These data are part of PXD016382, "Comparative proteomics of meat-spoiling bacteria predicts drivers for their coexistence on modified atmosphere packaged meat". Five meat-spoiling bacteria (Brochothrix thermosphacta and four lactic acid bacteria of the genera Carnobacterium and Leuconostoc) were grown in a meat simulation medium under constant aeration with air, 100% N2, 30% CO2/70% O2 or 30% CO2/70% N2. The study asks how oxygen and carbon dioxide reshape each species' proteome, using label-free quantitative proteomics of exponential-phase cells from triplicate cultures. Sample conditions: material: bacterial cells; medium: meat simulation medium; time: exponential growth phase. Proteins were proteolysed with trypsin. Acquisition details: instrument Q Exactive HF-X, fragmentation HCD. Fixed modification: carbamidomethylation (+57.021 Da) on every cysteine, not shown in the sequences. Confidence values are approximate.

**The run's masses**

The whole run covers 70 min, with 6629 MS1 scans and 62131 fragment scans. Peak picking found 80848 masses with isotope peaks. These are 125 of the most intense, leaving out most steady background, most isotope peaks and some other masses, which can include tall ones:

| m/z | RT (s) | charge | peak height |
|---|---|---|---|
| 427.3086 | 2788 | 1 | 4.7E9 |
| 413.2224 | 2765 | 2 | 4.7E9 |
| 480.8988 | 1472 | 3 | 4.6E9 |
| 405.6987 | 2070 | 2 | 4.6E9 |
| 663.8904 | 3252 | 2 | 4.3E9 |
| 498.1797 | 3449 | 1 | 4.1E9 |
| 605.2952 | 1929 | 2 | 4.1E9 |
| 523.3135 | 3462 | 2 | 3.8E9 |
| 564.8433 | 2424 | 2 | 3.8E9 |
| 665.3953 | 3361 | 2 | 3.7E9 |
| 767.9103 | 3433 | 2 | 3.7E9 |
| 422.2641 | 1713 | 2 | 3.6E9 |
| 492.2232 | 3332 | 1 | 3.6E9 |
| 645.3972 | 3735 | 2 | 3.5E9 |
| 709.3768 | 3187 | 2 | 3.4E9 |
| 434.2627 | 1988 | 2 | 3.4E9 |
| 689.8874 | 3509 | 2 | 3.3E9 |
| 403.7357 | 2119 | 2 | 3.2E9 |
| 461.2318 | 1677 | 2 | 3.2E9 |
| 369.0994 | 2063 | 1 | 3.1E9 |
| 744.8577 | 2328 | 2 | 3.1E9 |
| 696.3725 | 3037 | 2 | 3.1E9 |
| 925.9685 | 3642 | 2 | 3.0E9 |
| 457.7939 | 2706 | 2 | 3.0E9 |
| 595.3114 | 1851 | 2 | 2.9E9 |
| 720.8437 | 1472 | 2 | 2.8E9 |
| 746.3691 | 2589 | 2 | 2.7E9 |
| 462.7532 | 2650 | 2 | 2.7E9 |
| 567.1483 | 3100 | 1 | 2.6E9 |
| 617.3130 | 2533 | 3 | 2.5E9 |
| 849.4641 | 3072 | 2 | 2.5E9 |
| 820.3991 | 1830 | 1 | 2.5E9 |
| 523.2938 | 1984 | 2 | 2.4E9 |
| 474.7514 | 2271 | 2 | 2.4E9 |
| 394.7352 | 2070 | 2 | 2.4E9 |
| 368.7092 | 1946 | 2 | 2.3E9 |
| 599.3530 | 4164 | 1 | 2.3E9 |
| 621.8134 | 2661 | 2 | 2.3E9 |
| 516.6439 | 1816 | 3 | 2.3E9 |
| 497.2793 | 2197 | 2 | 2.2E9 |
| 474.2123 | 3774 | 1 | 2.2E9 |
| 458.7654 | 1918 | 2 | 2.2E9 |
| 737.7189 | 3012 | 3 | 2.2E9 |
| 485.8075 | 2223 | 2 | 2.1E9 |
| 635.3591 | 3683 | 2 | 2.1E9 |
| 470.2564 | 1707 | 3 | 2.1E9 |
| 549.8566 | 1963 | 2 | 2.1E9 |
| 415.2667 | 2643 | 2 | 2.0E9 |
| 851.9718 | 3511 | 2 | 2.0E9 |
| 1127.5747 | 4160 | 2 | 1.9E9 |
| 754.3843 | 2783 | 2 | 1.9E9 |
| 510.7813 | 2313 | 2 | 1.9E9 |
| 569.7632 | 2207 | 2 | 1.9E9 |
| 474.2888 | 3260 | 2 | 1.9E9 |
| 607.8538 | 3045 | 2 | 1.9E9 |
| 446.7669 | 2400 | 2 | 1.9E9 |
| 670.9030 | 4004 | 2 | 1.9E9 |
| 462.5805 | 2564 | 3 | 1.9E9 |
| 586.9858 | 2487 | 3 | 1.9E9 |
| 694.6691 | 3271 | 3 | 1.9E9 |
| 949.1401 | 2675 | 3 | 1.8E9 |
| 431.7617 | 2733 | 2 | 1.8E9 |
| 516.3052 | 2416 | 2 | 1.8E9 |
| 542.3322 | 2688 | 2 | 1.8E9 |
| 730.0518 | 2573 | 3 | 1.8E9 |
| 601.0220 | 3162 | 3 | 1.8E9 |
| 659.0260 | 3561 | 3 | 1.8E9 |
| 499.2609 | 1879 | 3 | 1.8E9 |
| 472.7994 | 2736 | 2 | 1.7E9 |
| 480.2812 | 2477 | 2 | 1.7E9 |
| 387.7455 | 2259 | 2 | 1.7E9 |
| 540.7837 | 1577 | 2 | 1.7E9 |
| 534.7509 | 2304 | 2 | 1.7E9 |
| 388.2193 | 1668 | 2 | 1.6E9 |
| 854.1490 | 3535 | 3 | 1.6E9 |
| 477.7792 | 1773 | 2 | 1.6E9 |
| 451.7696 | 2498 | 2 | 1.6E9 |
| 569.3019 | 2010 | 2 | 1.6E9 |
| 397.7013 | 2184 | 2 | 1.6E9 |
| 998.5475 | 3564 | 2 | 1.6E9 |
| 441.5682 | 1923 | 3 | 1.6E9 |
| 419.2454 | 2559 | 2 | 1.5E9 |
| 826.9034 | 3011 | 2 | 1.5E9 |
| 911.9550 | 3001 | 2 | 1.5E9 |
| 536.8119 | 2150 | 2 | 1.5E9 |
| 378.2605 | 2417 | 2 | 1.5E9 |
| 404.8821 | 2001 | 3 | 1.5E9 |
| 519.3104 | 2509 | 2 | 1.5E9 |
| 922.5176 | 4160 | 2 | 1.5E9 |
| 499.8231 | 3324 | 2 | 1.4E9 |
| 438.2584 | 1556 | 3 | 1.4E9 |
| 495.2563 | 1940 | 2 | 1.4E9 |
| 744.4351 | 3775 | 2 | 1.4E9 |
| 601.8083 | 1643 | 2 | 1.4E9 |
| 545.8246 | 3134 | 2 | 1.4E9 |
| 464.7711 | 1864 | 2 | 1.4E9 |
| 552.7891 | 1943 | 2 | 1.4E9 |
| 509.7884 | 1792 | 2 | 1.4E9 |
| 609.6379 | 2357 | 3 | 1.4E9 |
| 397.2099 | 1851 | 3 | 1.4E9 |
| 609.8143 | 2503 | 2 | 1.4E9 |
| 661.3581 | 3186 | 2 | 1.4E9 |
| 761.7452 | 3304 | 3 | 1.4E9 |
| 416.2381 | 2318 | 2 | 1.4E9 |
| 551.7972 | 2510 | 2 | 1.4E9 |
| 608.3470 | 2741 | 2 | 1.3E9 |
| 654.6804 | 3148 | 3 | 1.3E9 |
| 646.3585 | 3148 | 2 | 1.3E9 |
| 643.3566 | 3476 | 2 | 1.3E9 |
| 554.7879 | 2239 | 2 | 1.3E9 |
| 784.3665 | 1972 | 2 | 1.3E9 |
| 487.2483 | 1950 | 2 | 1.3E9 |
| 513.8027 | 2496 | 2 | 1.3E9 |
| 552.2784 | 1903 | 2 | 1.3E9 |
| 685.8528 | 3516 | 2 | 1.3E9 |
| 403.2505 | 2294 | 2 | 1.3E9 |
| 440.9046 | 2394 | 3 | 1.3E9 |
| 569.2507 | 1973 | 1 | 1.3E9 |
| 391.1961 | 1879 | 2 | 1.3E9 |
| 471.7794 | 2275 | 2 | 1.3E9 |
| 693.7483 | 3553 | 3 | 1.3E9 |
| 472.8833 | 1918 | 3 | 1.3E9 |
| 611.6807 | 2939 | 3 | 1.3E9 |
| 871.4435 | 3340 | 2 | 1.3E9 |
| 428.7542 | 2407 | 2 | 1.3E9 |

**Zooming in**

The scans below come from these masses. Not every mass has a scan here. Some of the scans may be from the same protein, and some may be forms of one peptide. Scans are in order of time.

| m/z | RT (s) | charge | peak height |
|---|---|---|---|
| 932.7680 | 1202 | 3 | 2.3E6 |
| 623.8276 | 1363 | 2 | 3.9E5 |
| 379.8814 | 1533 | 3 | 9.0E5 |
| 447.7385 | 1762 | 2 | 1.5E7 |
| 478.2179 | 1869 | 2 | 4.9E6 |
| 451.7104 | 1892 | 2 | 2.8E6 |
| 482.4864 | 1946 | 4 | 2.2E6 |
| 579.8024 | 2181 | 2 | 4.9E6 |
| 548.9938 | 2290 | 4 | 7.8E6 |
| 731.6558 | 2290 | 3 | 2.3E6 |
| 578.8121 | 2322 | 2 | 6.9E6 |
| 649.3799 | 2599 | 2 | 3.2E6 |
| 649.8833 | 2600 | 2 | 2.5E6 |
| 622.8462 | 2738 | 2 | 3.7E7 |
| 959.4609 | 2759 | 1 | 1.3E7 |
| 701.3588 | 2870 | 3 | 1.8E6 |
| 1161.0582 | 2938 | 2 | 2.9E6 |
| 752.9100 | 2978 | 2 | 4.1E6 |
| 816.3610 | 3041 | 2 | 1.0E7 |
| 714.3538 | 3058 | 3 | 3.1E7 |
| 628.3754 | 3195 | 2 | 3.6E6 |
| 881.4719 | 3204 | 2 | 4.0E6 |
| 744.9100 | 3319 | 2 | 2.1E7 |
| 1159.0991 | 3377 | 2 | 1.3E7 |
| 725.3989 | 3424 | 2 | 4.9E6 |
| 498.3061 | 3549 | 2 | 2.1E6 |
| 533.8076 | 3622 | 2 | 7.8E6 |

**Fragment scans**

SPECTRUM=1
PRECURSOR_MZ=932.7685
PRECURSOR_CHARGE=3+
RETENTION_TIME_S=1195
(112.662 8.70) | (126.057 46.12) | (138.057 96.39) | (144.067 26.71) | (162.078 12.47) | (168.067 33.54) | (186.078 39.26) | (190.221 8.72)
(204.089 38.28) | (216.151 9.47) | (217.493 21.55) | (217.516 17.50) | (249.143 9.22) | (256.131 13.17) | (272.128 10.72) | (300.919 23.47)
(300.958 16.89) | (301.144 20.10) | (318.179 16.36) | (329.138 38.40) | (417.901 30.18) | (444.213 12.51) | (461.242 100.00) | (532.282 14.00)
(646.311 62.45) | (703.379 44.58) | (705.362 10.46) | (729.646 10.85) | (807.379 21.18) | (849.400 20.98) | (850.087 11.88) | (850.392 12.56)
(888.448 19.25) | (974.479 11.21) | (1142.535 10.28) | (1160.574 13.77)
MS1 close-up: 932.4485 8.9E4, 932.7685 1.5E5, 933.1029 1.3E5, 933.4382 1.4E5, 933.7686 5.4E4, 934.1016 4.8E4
Annotation: -
Ranking: none found

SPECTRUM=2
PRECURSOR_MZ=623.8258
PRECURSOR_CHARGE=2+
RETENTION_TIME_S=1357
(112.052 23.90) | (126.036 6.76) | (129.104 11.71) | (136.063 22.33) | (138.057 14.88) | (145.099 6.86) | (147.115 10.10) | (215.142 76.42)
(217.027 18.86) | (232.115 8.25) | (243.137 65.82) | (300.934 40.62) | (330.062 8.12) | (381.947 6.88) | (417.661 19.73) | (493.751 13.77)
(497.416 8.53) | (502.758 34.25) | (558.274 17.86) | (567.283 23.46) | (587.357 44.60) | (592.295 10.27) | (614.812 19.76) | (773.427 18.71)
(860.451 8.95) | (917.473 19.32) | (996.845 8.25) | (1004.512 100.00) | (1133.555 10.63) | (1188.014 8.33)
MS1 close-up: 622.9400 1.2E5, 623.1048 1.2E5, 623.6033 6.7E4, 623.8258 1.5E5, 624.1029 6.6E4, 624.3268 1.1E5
Annotation: -
Ranking: unidentified

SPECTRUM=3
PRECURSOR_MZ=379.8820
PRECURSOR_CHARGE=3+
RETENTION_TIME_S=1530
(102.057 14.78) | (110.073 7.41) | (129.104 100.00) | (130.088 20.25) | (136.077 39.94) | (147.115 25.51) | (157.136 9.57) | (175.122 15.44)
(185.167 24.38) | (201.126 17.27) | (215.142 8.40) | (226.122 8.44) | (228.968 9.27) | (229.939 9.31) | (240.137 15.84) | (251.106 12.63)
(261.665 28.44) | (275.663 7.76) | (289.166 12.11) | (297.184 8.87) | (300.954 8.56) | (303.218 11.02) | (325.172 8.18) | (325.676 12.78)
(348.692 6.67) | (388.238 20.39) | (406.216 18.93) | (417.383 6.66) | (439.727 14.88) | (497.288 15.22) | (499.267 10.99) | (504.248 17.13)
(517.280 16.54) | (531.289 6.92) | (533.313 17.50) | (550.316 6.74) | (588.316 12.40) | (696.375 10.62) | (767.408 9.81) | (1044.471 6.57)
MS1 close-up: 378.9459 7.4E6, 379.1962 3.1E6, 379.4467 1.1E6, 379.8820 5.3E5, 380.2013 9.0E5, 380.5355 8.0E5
Annotation:
y1 175.122
y2 289.166
y3 388.238
y4 517.280
y5 588.316
b6 550.316
b6^2+ 275.663
y4-H2O 499.267
y9-H2O^2+ 497.288
E immonium 102.057
Ranking:
1) GS(-h2o)GRPIAEVNR: 0.45

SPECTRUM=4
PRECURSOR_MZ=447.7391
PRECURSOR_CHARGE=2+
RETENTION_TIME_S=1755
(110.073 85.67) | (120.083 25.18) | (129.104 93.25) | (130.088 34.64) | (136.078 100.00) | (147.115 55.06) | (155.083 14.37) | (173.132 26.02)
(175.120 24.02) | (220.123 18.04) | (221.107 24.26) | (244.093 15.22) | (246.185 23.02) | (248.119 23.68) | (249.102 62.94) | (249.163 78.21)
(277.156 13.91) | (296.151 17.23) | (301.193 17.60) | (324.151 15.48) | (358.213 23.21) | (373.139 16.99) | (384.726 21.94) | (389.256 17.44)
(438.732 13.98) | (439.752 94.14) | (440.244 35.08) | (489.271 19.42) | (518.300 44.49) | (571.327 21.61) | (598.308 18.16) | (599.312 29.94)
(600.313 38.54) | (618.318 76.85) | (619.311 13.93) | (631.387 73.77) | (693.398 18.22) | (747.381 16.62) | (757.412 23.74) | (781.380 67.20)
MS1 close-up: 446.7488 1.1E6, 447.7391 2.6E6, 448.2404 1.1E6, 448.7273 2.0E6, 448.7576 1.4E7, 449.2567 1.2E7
Annotation:
y1 147.115
y3 301.193
y4 358.213
y6 571.327
y7 757.412
b2 324.151
y1-H2O 129.104
y1-NH3 130.088
a2 296.151
precursor-H2O^2+ 438.732
H immonium 110.073
Ranking:
1) HWNVGPGK: 0.90
2) LYENEVK: 0.05

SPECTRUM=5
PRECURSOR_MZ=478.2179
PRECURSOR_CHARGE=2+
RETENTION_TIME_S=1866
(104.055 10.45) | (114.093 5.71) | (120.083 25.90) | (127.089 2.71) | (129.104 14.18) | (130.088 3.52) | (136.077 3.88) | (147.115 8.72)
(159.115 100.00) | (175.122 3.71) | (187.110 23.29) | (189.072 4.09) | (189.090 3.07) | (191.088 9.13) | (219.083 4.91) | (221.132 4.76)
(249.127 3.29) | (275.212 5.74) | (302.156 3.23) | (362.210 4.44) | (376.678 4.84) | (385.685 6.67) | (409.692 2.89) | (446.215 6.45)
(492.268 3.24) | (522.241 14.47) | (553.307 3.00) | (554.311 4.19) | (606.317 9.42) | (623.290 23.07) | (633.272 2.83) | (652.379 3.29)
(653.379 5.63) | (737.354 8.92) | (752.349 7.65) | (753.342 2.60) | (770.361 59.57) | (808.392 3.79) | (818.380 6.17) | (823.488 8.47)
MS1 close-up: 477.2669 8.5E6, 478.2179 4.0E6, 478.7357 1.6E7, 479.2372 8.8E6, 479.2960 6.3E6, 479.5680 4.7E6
Annotation:
y1 175.122
y4 492.268
y5 606.317
y6 737.354
y7 808.392
b2 219.083
a2 191.088
M immonium 104.055
Ranking:
1) M(ox)AMNSMVR: 0.90

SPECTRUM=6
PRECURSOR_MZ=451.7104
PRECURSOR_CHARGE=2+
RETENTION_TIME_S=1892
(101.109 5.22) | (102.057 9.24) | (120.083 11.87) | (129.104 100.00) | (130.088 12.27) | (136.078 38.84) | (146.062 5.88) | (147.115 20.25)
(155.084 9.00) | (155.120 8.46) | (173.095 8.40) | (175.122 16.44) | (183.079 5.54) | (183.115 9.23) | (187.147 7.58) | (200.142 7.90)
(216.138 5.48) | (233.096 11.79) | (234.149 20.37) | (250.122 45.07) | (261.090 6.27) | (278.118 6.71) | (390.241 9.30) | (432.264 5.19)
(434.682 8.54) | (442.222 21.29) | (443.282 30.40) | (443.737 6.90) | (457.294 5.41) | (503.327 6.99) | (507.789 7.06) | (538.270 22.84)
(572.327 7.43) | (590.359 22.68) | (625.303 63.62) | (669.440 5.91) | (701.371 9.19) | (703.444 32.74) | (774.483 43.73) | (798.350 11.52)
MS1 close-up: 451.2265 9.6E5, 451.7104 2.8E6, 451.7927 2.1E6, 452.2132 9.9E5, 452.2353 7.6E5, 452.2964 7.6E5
Annotation: -
Ranking: no reliable match

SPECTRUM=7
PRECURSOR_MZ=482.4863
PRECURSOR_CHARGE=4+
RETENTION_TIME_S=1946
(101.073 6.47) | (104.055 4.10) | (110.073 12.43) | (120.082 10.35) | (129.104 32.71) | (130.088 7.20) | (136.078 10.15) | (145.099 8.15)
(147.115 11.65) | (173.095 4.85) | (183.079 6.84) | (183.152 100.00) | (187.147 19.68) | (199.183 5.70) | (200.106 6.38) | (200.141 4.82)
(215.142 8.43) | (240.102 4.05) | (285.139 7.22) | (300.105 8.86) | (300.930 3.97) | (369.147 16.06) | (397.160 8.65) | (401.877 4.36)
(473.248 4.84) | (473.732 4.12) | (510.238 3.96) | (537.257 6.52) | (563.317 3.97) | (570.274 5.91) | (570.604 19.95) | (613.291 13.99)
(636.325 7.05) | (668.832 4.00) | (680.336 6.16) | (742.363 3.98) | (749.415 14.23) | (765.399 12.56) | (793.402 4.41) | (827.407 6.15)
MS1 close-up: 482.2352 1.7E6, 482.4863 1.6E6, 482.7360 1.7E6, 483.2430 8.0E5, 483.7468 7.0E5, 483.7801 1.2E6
Annotation:
y1 147.115
y11^2+ 668.832
y12^2+ 742.363
b2 200.106
y1-NH3 130.088
y8-H2O^2+ 473.732
b2-NH3 183.079
b9-NH3^2+ 537.257
M immonium 104.055
F immonium 120.082
Ranking:
1) AQQDFDEKKAEEMTQK with an M+1 precursor: 0.65

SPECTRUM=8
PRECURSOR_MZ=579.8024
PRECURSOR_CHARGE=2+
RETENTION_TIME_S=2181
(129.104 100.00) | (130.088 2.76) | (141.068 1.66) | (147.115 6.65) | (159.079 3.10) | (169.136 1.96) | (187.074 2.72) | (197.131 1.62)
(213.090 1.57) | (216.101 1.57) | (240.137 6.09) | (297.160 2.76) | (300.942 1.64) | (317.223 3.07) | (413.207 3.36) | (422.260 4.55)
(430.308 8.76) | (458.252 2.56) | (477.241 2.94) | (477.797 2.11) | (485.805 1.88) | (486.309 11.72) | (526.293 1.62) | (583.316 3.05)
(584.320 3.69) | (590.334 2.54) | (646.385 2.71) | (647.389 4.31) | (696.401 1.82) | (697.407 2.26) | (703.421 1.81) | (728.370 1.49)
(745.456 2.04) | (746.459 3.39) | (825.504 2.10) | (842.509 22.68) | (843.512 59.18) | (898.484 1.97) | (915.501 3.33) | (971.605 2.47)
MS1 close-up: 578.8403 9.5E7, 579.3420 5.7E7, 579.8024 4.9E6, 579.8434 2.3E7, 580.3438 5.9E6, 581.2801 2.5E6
Annotation:
y4 477.241
y5 590.334
y6 703.421
y8 915.501
y8^2+ 458.252
y8-NH3 898.484
a2 216.101
Ranking:
1) ENPDLLSQSR: 0.65
2) ENPDILSQSR: 0.25
Likely also present: GEKPVTDLGIK, 2+, precursor 578.84. Ions: y1 147.115, b2 187.074, y3 317.223, y4 430.308, y6 646.385, y7 745.456, y8 842.509

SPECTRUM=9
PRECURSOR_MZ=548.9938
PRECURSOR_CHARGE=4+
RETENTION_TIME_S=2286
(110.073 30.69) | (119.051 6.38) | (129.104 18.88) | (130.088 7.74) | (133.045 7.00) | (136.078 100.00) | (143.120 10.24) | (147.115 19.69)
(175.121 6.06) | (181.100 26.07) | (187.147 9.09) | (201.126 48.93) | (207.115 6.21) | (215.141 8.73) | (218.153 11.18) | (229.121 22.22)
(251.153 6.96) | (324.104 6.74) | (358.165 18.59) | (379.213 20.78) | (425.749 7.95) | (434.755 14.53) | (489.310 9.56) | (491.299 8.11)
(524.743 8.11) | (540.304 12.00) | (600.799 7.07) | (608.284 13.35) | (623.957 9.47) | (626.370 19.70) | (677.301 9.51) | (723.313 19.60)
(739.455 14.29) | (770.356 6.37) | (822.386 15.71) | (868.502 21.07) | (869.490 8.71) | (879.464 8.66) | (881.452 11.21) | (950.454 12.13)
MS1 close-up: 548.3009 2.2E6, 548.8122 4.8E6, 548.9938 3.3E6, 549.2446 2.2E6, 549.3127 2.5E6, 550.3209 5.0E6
Annotation:
y1 175.121
y3 379.213
y5 608.284
y6 723.313
y7 822.386
y8 950.454
y10^2+ 600.799
y13^2+ 770.356
y16^3+ 623.957
y17^3+ 677.301
b2 324.104
H immonium 110.073
C(cam) immonium 133.045
Y immonium 136.078
Ranking:
1) YCGICHSDIHQVDNDFGR: 0.99

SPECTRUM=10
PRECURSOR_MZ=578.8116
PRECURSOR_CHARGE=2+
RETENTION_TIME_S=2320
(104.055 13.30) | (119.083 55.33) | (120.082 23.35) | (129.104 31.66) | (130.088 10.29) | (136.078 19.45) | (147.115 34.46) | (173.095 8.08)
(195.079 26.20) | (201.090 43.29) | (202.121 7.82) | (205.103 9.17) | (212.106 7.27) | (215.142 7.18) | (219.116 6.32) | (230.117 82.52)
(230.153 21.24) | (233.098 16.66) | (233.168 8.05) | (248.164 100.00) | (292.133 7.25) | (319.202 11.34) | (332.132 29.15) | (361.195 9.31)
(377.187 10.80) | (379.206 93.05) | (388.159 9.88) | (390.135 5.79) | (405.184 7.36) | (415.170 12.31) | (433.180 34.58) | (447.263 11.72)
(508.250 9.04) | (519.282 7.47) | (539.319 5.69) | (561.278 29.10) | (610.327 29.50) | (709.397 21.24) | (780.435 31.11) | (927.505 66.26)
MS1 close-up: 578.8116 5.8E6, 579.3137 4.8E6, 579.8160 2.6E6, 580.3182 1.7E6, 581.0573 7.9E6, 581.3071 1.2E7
Annotation:
y1 147.115
y2 248.164
y3 319.202
y4 447.263
y5 610.327
y6 709.397
y7 780.435
y8 927.505
b2 230.117
b3 377.187
y1-H2O 129.104
y1-NH3 130.088
y2-H2O 230.153
y9-H2O^2+ 519.282
b2-H2O 212.106
a2 202.121
internal AT 173.095
internal FA 219.116
internal YQ 292.133
F immonium 120.082
Y immonium 136.078
Ranking:
1) TQFAVYQATK: 0.99

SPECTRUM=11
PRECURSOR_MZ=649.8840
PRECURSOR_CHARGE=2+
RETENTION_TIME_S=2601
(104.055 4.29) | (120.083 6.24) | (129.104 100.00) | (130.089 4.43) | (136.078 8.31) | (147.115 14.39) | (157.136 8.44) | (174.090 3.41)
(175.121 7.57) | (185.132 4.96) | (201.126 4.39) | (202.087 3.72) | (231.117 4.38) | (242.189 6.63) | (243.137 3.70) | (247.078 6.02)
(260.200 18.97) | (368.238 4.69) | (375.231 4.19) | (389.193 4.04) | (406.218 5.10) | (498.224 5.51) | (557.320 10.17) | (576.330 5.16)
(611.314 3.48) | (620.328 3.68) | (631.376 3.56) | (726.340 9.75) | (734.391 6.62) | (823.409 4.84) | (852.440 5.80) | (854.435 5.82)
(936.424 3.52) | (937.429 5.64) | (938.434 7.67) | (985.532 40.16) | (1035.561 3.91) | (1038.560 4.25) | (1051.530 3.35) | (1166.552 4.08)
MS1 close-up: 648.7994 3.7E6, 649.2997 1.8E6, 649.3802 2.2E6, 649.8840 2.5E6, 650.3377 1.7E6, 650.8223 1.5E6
Annotation:
y1 147.115
y2 260.200
y3 375.231
y9 985.532
y10^2+ 557.320
b2 185.132
b10 1038.560
b11^2+ 576.330
y1-H2O 129.104
y1-NH3 130.089
y2-H2O 242.189
a2 157.136
internal PDDVA 498.224
internal PDDVAI 611.314
Ranking:
1) ALKPDDVAIDIK with an M+1 precursor: 0.85

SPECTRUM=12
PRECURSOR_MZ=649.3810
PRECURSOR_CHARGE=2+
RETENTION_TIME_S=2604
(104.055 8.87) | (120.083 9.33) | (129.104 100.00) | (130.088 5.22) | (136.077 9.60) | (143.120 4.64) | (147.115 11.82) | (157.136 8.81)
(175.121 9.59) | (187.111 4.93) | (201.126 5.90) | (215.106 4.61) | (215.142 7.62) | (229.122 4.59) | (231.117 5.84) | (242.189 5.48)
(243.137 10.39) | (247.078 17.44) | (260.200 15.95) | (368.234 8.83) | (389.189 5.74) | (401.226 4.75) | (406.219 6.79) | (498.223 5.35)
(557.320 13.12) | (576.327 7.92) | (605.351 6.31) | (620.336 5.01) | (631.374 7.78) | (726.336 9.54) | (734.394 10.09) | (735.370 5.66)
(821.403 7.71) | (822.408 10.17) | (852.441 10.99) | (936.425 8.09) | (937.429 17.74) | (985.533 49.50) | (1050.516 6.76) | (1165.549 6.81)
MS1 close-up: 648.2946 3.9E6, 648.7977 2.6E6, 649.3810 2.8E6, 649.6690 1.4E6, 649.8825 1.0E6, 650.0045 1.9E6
Annotation:
y1 147.115
y2 260.200
y9 985.533
y10^2+ 557.320
b11^2+ 576.327
y1-H2O 129.104
y1-NH3 130.088
y2-H2O 242.189
y11-NH3^2+ 605.351
a2 157.136
internal PDDVA 498.223
Ranking:
1) ALKPDDVAIDIK: 0.90

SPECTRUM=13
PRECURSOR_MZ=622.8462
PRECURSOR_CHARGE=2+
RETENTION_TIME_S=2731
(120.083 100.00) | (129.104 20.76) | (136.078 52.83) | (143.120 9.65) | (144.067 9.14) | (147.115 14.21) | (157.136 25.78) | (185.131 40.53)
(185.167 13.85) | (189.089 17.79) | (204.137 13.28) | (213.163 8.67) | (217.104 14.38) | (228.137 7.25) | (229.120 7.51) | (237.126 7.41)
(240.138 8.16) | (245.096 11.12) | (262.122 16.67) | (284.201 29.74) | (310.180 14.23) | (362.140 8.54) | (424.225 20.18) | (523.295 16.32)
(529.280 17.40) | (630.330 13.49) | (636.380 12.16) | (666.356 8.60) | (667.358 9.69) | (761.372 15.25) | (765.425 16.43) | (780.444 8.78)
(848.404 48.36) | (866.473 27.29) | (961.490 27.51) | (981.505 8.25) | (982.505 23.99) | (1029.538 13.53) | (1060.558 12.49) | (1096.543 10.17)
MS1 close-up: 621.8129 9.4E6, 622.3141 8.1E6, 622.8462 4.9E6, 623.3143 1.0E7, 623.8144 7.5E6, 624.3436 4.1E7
Annotation:
y4 529.280
y5 630.330
y6 761.372
y7 848.404
y8 961.490
y9 1060.558
b2 185.131
b3 284.201
a2 157.136
Ranking:
1) AIVLSMTPQER: 0.99
Likely also present: DTYTEIVGYGK, 2+, precursor 623.31. Ions: y1 147.115, y2 204.137, y4 424.225, y5 523.295, y6 636.380, y7 765.425, y8 866.473, y9 1029.538

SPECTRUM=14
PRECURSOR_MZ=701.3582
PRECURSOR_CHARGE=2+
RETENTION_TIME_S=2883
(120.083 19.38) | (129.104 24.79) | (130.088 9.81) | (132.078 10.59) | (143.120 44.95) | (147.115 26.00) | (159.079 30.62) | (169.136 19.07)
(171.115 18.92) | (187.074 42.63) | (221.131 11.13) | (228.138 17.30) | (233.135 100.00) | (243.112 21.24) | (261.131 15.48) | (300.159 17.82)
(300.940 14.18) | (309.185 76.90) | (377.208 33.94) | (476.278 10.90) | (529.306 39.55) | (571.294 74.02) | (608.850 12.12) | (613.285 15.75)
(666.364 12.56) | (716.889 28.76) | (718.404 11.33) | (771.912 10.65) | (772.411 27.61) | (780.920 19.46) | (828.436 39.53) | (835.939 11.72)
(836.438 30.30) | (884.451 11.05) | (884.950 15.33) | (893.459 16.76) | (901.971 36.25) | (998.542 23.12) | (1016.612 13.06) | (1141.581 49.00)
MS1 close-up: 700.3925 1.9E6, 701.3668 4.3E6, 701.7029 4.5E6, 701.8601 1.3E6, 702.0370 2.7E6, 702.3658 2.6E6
Annotation:
y1 147.115
y5 529.306
y11 1141.581
y11^2+ 571.294
b2 261.131
y1-H2O 129.104
y1-NH3 130.088
a2 233.135
internal PGMNNV 613.285
Ranking:
1) M(ox)IPGMNNVPGLDK: 0.90
Likely also present: DAINQQTDAEGLKELVTEK, 3+, precursor 701.37. Ions: b2 187.074, b3 300.159, y3 377.208, y4 476.278, y6 718.404, y9 1016.612

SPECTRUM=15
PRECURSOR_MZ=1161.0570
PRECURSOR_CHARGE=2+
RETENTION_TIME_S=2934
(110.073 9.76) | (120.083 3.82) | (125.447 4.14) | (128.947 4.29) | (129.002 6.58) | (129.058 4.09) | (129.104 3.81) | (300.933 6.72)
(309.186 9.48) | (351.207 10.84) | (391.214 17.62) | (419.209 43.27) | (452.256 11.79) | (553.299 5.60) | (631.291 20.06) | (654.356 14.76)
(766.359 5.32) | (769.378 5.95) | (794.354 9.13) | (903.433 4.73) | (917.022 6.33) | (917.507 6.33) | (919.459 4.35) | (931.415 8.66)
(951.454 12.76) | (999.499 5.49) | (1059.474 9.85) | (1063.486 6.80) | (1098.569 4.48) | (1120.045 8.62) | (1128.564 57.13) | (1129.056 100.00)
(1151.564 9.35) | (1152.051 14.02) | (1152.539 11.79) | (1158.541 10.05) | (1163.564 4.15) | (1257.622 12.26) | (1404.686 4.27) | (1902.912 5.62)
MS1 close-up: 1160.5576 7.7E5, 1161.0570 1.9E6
Annotation: -
Ranking: no confident match

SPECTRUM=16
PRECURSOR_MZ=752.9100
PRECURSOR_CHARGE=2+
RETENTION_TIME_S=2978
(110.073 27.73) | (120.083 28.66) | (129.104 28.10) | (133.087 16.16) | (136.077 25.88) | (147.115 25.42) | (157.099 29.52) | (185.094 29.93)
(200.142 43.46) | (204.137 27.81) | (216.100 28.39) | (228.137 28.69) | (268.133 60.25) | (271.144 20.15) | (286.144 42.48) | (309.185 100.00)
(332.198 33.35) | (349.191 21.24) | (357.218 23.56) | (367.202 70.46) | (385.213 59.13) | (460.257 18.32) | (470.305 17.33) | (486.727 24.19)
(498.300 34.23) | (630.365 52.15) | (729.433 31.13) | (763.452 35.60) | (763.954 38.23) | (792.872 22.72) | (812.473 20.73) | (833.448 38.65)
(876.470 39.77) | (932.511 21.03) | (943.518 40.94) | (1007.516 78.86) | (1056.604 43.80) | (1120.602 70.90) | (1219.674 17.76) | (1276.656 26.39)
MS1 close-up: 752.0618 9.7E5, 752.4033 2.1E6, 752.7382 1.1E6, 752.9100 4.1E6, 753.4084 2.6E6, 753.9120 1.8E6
Annotation:
y1 147.115
y2 204.137
y4 332.198
y5 460.257
y7 630.365
y8 729.433
y9 876.470
y10 1007.516
y11 1120.602
y12 1219.674
b2 185.094
b3 286.144
b4 385.213
b5 498.300
y1-H2O 129.104
y9-CH4SO 812.473
y10-CH4SO 943.518
y11-CH4SO 1056.604
b3-H2O 268.133
b4-H2O 367.202
a2 157.099
a4 357.218
a5 470.305
Ranking:
1) SPTVIMM(ox)VGLQGAGK: 0.98

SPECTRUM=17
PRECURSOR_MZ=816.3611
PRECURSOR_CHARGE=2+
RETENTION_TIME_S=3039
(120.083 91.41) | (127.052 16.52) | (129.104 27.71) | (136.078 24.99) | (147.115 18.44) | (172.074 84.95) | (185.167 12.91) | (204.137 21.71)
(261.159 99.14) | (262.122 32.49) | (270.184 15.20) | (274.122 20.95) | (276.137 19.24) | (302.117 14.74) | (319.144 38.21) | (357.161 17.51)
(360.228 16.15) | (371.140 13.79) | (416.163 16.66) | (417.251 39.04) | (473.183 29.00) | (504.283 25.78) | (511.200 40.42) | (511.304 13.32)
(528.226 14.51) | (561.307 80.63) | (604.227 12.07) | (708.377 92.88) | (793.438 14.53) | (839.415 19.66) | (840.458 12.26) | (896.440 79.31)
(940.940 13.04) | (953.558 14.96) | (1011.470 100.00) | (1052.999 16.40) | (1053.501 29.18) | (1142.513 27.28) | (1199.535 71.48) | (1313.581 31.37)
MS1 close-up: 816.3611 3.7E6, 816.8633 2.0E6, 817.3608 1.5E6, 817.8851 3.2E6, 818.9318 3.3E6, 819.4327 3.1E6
Annotation:
y1 147.115
y2 204.137
y3 261.159
y4 360.228
y5 417.251
y6 504.283
y7 561.307
y8 708.377
y9 839.415
y10 896.440
y11 1011.470
y12 1142.513
y13 1199.535
y14 1313.581
b2 172.074
b3 319.144
y1-H2O 129.104
b3-NH3 302.117
b4-NH3 416.163
b5-NH3 473.183
b6-NH3 604.227
internal NF 262.122
F immonium 120.083
Ranking:
1) GNFNGMDGMFGSGVGGK: 0.99

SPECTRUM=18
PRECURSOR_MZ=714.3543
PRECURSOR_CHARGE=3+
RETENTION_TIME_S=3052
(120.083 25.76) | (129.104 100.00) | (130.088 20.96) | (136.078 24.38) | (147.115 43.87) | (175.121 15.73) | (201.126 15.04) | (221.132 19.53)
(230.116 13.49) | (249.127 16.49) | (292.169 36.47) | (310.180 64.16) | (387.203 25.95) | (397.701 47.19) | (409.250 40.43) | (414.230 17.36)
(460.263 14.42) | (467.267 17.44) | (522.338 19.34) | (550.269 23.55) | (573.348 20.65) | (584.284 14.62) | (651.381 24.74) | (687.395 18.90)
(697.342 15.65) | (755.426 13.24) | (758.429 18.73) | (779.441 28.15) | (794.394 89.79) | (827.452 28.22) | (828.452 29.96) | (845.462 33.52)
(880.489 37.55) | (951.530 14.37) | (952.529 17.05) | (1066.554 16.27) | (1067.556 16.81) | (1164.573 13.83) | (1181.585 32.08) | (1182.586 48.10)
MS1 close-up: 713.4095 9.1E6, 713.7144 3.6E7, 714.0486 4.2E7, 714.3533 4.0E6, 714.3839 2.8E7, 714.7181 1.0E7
Annotation:
y1 175.121
y3 387.203
y4 550.269
y5 697.342
y6 794.394
y6^2+ 397.701
b2 249.127
a2 221.132
F immonium 120.083
Y immonium 136.078
Ranking:
1) FTGQGEKLEDLEPFYPDR: 0.90
Likely also present: KYPALNASIDDATQEIVYK, 3+, precursor 713.71. Ions: y1 147.115, b2 292.169, y2 310.180, y3 409.250, b4 460.263, y4 522.338, b5 573.348, y5 651.381, b6 687.395, b7 758.429, y6 779.441, b8 845.462, y7 880.489, y8 951.530, y9 1066.554, y10 1181.585

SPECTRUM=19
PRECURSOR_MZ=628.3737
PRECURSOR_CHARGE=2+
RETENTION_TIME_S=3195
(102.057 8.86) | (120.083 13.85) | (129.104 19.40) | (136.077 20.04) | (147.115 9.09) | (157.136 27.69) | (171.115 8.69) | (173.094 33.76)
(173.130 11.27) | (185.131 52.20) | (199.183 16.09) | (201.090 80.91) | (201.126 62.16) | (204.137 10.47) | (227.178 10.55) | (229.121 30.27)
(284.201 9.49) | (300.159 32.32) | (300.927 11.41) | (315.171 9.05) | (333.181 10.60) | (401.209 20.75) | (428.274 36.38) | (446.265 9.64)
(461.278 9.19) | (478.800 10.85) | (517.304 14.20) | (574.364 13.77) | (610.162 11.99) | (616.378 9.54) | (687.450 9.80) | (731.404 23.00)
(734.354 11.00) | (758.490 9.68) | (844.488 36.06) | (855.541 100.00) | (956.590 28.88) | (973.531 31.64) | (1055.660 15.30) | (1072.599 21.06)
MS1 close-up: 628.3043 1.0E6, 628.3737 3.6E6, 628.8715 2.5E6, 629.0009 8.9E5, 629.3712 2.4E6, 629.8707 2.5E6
Annotation:
y1 147.115
y4 461.278
y5 574.364
y6 687.450
y7 758.490
y8 855.541
y8^2+ 428.274
y9 956.590
y9^2+ 478.800
y10 1055.660
b2 201.090
b3 300.159
b4 401.209
y1-H2O 129.104
a2 173.094
internal VT-CO 173.130
internal IL-CO 199.183
internal VT 201.126
internal IL 227.178
internal EV 229.121
internal LNS 315.171
E immonium 102.057
Ranking:
1) AEVTPAILNSLK: 0.99
Likely also present: LAVELDVAIEGK, 2+, precursor 628.86. Ions: b2 185.131, y2 204.137, b3 284.201, y3 333.181, y4 446.265, y5 517.304, y6 616.378, y7 731.404, y8 844.488, y9 973.531, y10 1072.599

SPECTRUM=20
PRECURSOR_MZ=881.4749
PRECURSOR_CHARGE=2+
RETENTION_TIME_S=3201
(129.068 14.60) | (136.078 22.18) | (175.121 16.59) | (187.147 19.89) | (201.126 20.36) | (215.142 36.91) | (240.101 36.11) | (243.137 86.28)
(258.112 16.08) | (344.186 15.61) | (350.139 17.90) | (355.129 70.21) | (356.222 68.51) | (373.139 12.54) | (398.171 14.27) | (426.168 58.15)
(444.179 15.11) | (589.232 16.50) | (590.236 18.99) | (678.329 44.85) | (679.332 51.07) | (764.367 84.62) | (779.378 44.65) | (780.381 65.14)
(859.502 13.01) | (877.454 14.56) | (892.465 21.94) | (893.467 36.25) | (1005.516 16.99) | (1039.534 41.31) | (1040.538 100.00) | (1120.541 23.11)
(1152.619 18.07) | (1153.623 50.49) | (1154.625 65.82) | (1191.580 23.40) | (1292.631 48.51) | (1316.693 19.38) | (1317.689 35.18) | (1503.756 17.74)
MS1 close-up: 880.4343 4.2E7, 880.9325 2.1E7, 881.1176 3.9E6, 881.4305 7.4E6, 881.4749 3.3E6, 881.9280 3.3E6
Annotation:
y1 175.121
y6 764.367
y7 877.454
y8 1005.516
y9 1120.541
y10 1191.580
y11 1292.631
b2 243.137
b3 356.222
a2 215.142
Y immonium 136.078
Ranking:
1) IELITADQIPEAYER with an M+1 precursor: 0.99

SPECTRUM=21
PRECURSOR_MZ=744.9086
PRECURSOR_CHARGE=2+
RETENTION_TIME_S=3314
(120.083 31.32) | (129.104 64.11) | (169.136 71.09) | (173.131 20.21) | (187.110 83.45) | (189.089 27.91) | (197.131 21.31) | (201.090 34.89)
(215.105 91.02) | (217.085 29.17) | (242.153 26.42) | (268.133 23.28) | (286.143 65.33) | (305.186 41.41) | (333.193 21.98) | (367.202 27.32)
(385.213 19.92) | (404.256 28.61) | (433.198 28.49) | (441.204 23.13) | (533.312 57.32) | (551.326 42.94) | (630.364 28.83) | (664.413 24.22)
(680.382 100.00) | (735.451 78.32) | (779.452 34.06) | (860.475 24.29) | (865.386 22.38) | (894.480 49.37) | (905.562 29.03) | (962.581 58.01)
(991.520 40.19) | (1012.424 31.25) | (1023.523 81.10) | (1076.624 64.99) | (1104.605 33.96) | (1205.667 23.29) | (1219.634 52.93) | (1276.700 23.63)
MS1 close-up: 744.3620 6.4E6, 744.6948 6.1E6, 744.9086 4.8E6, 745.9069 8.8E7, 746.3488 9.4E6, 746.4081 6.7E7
Relative to scan 16, this peptide measures about 16.00 Da lighter. Recurring here: that scan's b3, b4 and y7. Shifted by that mass: scan 16's y9 to 860.475, y10 to 991.520, y11 to 1104.605.
Annotation:
y7 630.364
y9 860.475
y10 991.520
y11 1104.605
b3 286.143
b4 385.213
y1-H2O 129.104
y2-NH3 187.110
b3-H2O 268.133
b4-H2O 367.202
Ranking:
1) SPTVIMMVGLQGAGK: 0.90
Likely also present: DVAENGGIALFVGTK, 2+, precursor 745.91. Ions: b2 215.105, y3 305.186, y4 404.256, y5 551.326, y6 664.413, y7 735.451, y9 905.562, y10 962.581, y11 1076.624, y12 1205.667, y13 1276.700

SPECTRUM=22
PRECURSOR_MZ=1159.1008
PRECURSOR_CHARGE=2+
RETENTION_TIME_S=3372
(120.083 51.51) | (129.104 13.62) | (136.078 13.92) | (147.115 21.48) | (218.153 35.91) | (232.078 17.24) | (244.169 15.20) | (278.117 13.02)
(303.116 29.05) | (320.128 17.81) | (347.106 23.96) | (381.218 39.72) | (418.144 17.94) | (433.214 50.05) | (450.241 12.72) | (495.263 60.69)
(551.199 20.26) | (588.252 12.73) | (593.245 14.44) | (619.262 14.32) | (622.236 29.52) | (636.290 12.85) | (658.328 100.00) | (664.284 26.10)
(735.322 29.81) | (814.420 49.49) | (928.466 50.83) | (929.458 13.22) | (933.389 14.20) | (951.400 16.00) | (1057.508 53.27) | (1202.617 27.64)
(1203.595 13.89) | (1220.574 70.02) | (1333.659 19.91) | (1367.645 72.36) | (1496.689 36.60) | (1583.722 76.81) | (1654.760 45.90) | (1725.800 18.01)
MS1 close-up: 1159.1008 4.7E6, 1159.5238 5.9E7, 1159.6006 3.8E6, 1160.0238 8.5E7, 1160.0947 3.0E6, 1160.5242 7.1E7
Annotation:
y1 147.115
y2 244.169
y12 1202.617
y13 1333.659
y8-NH3 814.420
y13-H2O^2+ 658.328
Ranking:
1) IVDEELTALMGGEQSTIQSAPK: 0.60

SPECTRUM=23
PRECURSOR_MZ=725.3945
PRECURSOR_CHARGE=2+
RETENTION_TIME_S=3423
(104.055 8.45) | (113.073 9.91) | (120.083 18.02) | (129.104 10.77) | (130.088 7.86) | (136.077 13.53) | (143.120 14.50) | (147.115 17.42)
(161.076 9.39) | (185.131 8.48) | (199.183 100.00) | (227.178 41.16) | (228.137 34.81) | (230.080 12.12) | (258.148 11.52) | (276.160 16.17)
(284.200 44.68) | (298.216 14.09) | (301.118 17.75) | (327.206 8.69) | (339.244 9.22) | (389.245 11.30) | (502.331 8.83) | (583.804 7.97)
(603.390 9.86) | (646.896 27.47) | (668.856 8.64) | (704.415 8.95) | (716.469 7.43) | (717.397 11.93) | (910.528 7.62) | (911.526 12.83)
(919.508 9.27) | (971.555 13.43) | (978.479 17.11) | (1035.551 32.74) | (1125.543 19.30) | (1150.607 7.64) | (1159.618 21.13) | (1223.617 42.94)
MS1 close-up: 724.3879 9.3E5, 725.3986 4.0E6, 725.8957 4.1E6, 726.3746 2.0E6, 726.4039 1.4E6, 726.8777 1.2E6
Annotation:
y1 147.115
y2 276.160
y3 389.245
y4 502.331
y6 716.469
y9 1035.551
y10^2+ 583.804
y11 1223.617
y12^2+ 668.856
b2 227.178
b3 284.200
y1-H2O 129.104
y1-NH3 130.088
y2-H2O 258.148
y9-CH4SO 971.555
y11-CH4SO 1159.618
a2 199.183
M immonium 104.055
Ranking:
1) ILGMGDM(ox)LTLIEK: 0.90

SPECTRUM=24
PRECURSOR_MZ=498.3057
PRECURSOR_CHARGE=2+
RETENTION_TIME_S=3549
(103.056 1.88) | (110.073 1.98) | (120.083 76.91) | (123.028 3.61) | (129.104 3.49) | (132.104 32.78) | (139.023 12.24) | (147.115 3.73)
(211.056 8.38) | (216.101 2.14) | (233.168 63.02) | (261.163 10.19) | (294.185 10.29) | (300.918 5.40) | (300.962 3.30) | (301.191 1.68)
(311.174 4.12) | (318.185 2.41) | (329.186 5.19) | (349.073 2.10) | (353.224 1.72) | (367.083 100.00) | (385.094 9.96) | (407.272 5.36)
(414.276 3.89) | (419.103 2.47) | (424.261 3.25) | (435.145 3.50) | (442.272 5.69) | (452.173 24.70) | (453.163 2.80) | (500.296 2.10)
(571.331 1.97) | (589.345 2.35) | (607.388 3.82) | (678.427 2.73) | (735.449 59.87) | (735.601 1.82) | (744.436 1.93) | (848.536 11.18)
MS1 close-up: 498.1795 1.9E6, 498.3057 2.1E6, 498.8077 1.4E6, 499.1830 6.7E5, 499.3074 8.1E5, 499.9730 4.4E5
Annotation:
y1 147.115
y2 294.185
y3 407.272
y5 607.388
y6 678.427
y7 735.449
y8 848.536
b2 261.163
b3 318.185
b6 589.345
y1-H2O 129.104
b6-H2O 571.331
a2 233.168
internal GAS 216.101
internal LGAS 329.186
F immonium 120.083
Ranking:
1) FLGASLLFK: 0.99

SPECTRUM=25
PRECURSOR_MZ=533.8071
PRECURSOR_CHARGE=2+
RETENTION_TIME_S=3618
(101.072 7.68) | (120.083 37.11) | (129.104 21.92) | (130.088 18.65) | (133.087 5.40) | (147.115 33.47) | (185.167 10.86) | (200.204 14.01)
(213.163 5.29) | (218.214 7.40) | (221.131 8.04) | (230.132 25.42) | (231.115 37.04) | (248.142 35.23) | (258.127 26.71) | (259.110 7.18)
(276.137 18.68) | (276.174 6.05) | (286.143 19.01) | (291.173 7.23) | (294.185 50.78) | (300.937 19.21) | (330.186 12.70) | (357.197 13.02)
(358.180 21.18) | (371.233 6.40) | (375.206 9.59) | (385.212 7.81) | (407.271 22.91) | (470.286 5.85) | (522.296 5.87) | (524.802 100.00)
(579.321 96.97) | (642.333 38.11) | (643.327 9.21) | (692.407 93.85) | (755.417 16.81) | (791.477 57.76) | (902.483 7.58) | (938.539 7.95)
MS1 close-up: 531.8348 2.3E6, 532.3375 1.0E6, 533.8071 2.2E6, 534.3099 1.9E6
Annotation:
y1 147.115
y2 294.185
y3 407.271
y4 522.296
y5 579.321
y6 692.407
y7 791.477
y8 938.539
b2 276.137
b3 375.206
y1-H2O 129.104
y1-NH3 130.088
y2-H2O 276.174
b2-H2O 258.127
b2-NH3 259.110
b3-H2O 357.197
b3-NH3 358.180
b4-H2O 470.286
b6-H2O 642.333
b7-H2O 755.417
b8-H2O 902.483
a1 101.072
a2 248.142
precursor-H2O^2+ 524.802
internal VL-CO 185.167
internal VL 213.163
internal LGD 286.143
internal VLGD 385.212
F immonium 120.083
Ranking:
1) QFVLGDIFK: 0.99

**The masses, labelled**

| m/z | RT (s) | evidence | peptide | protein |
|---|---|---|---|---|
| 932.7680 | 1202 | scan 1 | unassigned | - |
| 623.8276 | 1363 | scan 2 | unassigned | - |
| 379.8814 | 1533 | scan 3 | GS(-h2o)GRPIAEVNR (only a guess) | ffh, if the peptide is right |
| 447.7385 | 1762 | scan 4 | HWNVGPGK | NAD(P)-dependent alcohol dehydrogenase (A0AAW9KB76) |
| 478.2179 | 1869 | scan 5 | M(ox)AMNSMVR | ffh |
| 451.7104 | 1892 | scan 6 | unassigned | - |
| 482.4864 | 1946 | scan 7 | AQQDFDEKKAEEMTQK with an M+1 precursor (uncertain) | ffh, if the peptide is right |
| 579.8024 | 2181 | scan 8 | ENPDLLSQSR (I or L uncertain) | ffh |
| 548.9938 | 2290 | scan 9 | YCGICHSDIHQVDNDFGR | NAD(P)-dependent alcohol dehydrogenase (A0AAW9KB76) |
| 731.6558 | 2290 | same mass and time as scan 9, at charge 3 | YCGICHSDIHQVDNDFGR | NAD(P)-dependent alcohol dehydrogenase (A0AAW9KB76) |
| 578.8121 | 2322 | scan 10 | TQFAVYQATK | Polysaccharide deacetylase family protein (A0AAW9K3U6) |
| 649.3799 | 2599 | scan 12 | ALKPDDVAIDIK | NAD(P)-dependent alcohol dehydrogenase (A0AAW9KB76) |
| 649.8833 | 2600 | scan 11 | ALKPDDVAIDIK with an M+1 precursor | NAD(P)-dependent alcohol dehydrogenase (A0AAW9KB76) |
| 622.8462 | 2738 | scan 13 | AIVLSMTPQER | ffh |
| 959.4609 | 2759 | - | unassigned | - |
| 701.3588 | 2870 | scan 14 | M(ox)IPGMNNVPGLDK | ffh |
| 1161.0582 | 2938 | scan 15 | unassigned | - |
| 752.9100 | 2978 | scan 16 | SPTVIMM(ox)VGLQGAGK | ffh |
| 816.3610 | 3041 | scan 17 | GNFNGMDGMFGSGVGGK | ffh |
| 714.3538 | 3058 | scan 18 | FTGQGEKLEDLEPFYPDR | ffh |
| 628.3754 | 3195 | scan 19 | AEVTPAILNSLK | Polysaccharide deacetylase family protein (A0AAW9K3U6) |
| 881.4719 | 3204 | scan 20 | IELITADQIPEAYER with an M+1 precursor | NAD(P)-dependent alcohol dehydrogenase (A0AAW9KB76) |
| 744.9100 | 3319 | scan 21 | SPTVIMMVGLQGAGK | ffh |
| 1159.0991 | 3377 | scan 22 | IVDEELTALMGGEQSTIQSAPK (uncertain) | ffh, if the peptide is right |
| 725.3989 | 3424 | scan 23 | ILGMGDM(ox)LTLIEK | ffh |
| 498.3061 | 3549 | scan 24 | FLGASLLFK | Polysaccharide deacetylase family protein (A0AAW9K3U6) |
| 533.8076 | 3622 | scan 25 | QFVLGDIFK | Polysaccharide deacetylase family protein (A0AAW9K3U6) |

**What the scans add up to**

- Scans 4, 9, 11, 12 and 20: 4 peptides of NAD(P)-dependent alcohol dehydrogenase (RAK27_17310, A0AAW9KB76). These scans cover residues 29-58, 173-180 and 319-333 of its 350 residues.
- Scans 5, 8, 13, 14, 16, 17, 18, 21 and 23: 8 peptides of Signal recognition particle protein (ffh, A0AAW9K3P2). These scans cover residues 100-114, 273-290, 295-307, 353-365, 378-398, 433-449 and 453-460 of its 474 residues. Scans 3, 7 and 22 may belong here too.
- Scans 10, 19, 24 and 25: 4 peptides of Polysaccharide deacetylase family protein (RAK27_09455, A0AAW9K3U6). These scans cover residues 19-27, 161-169, 281-292 and 349-358 of its 468 residues.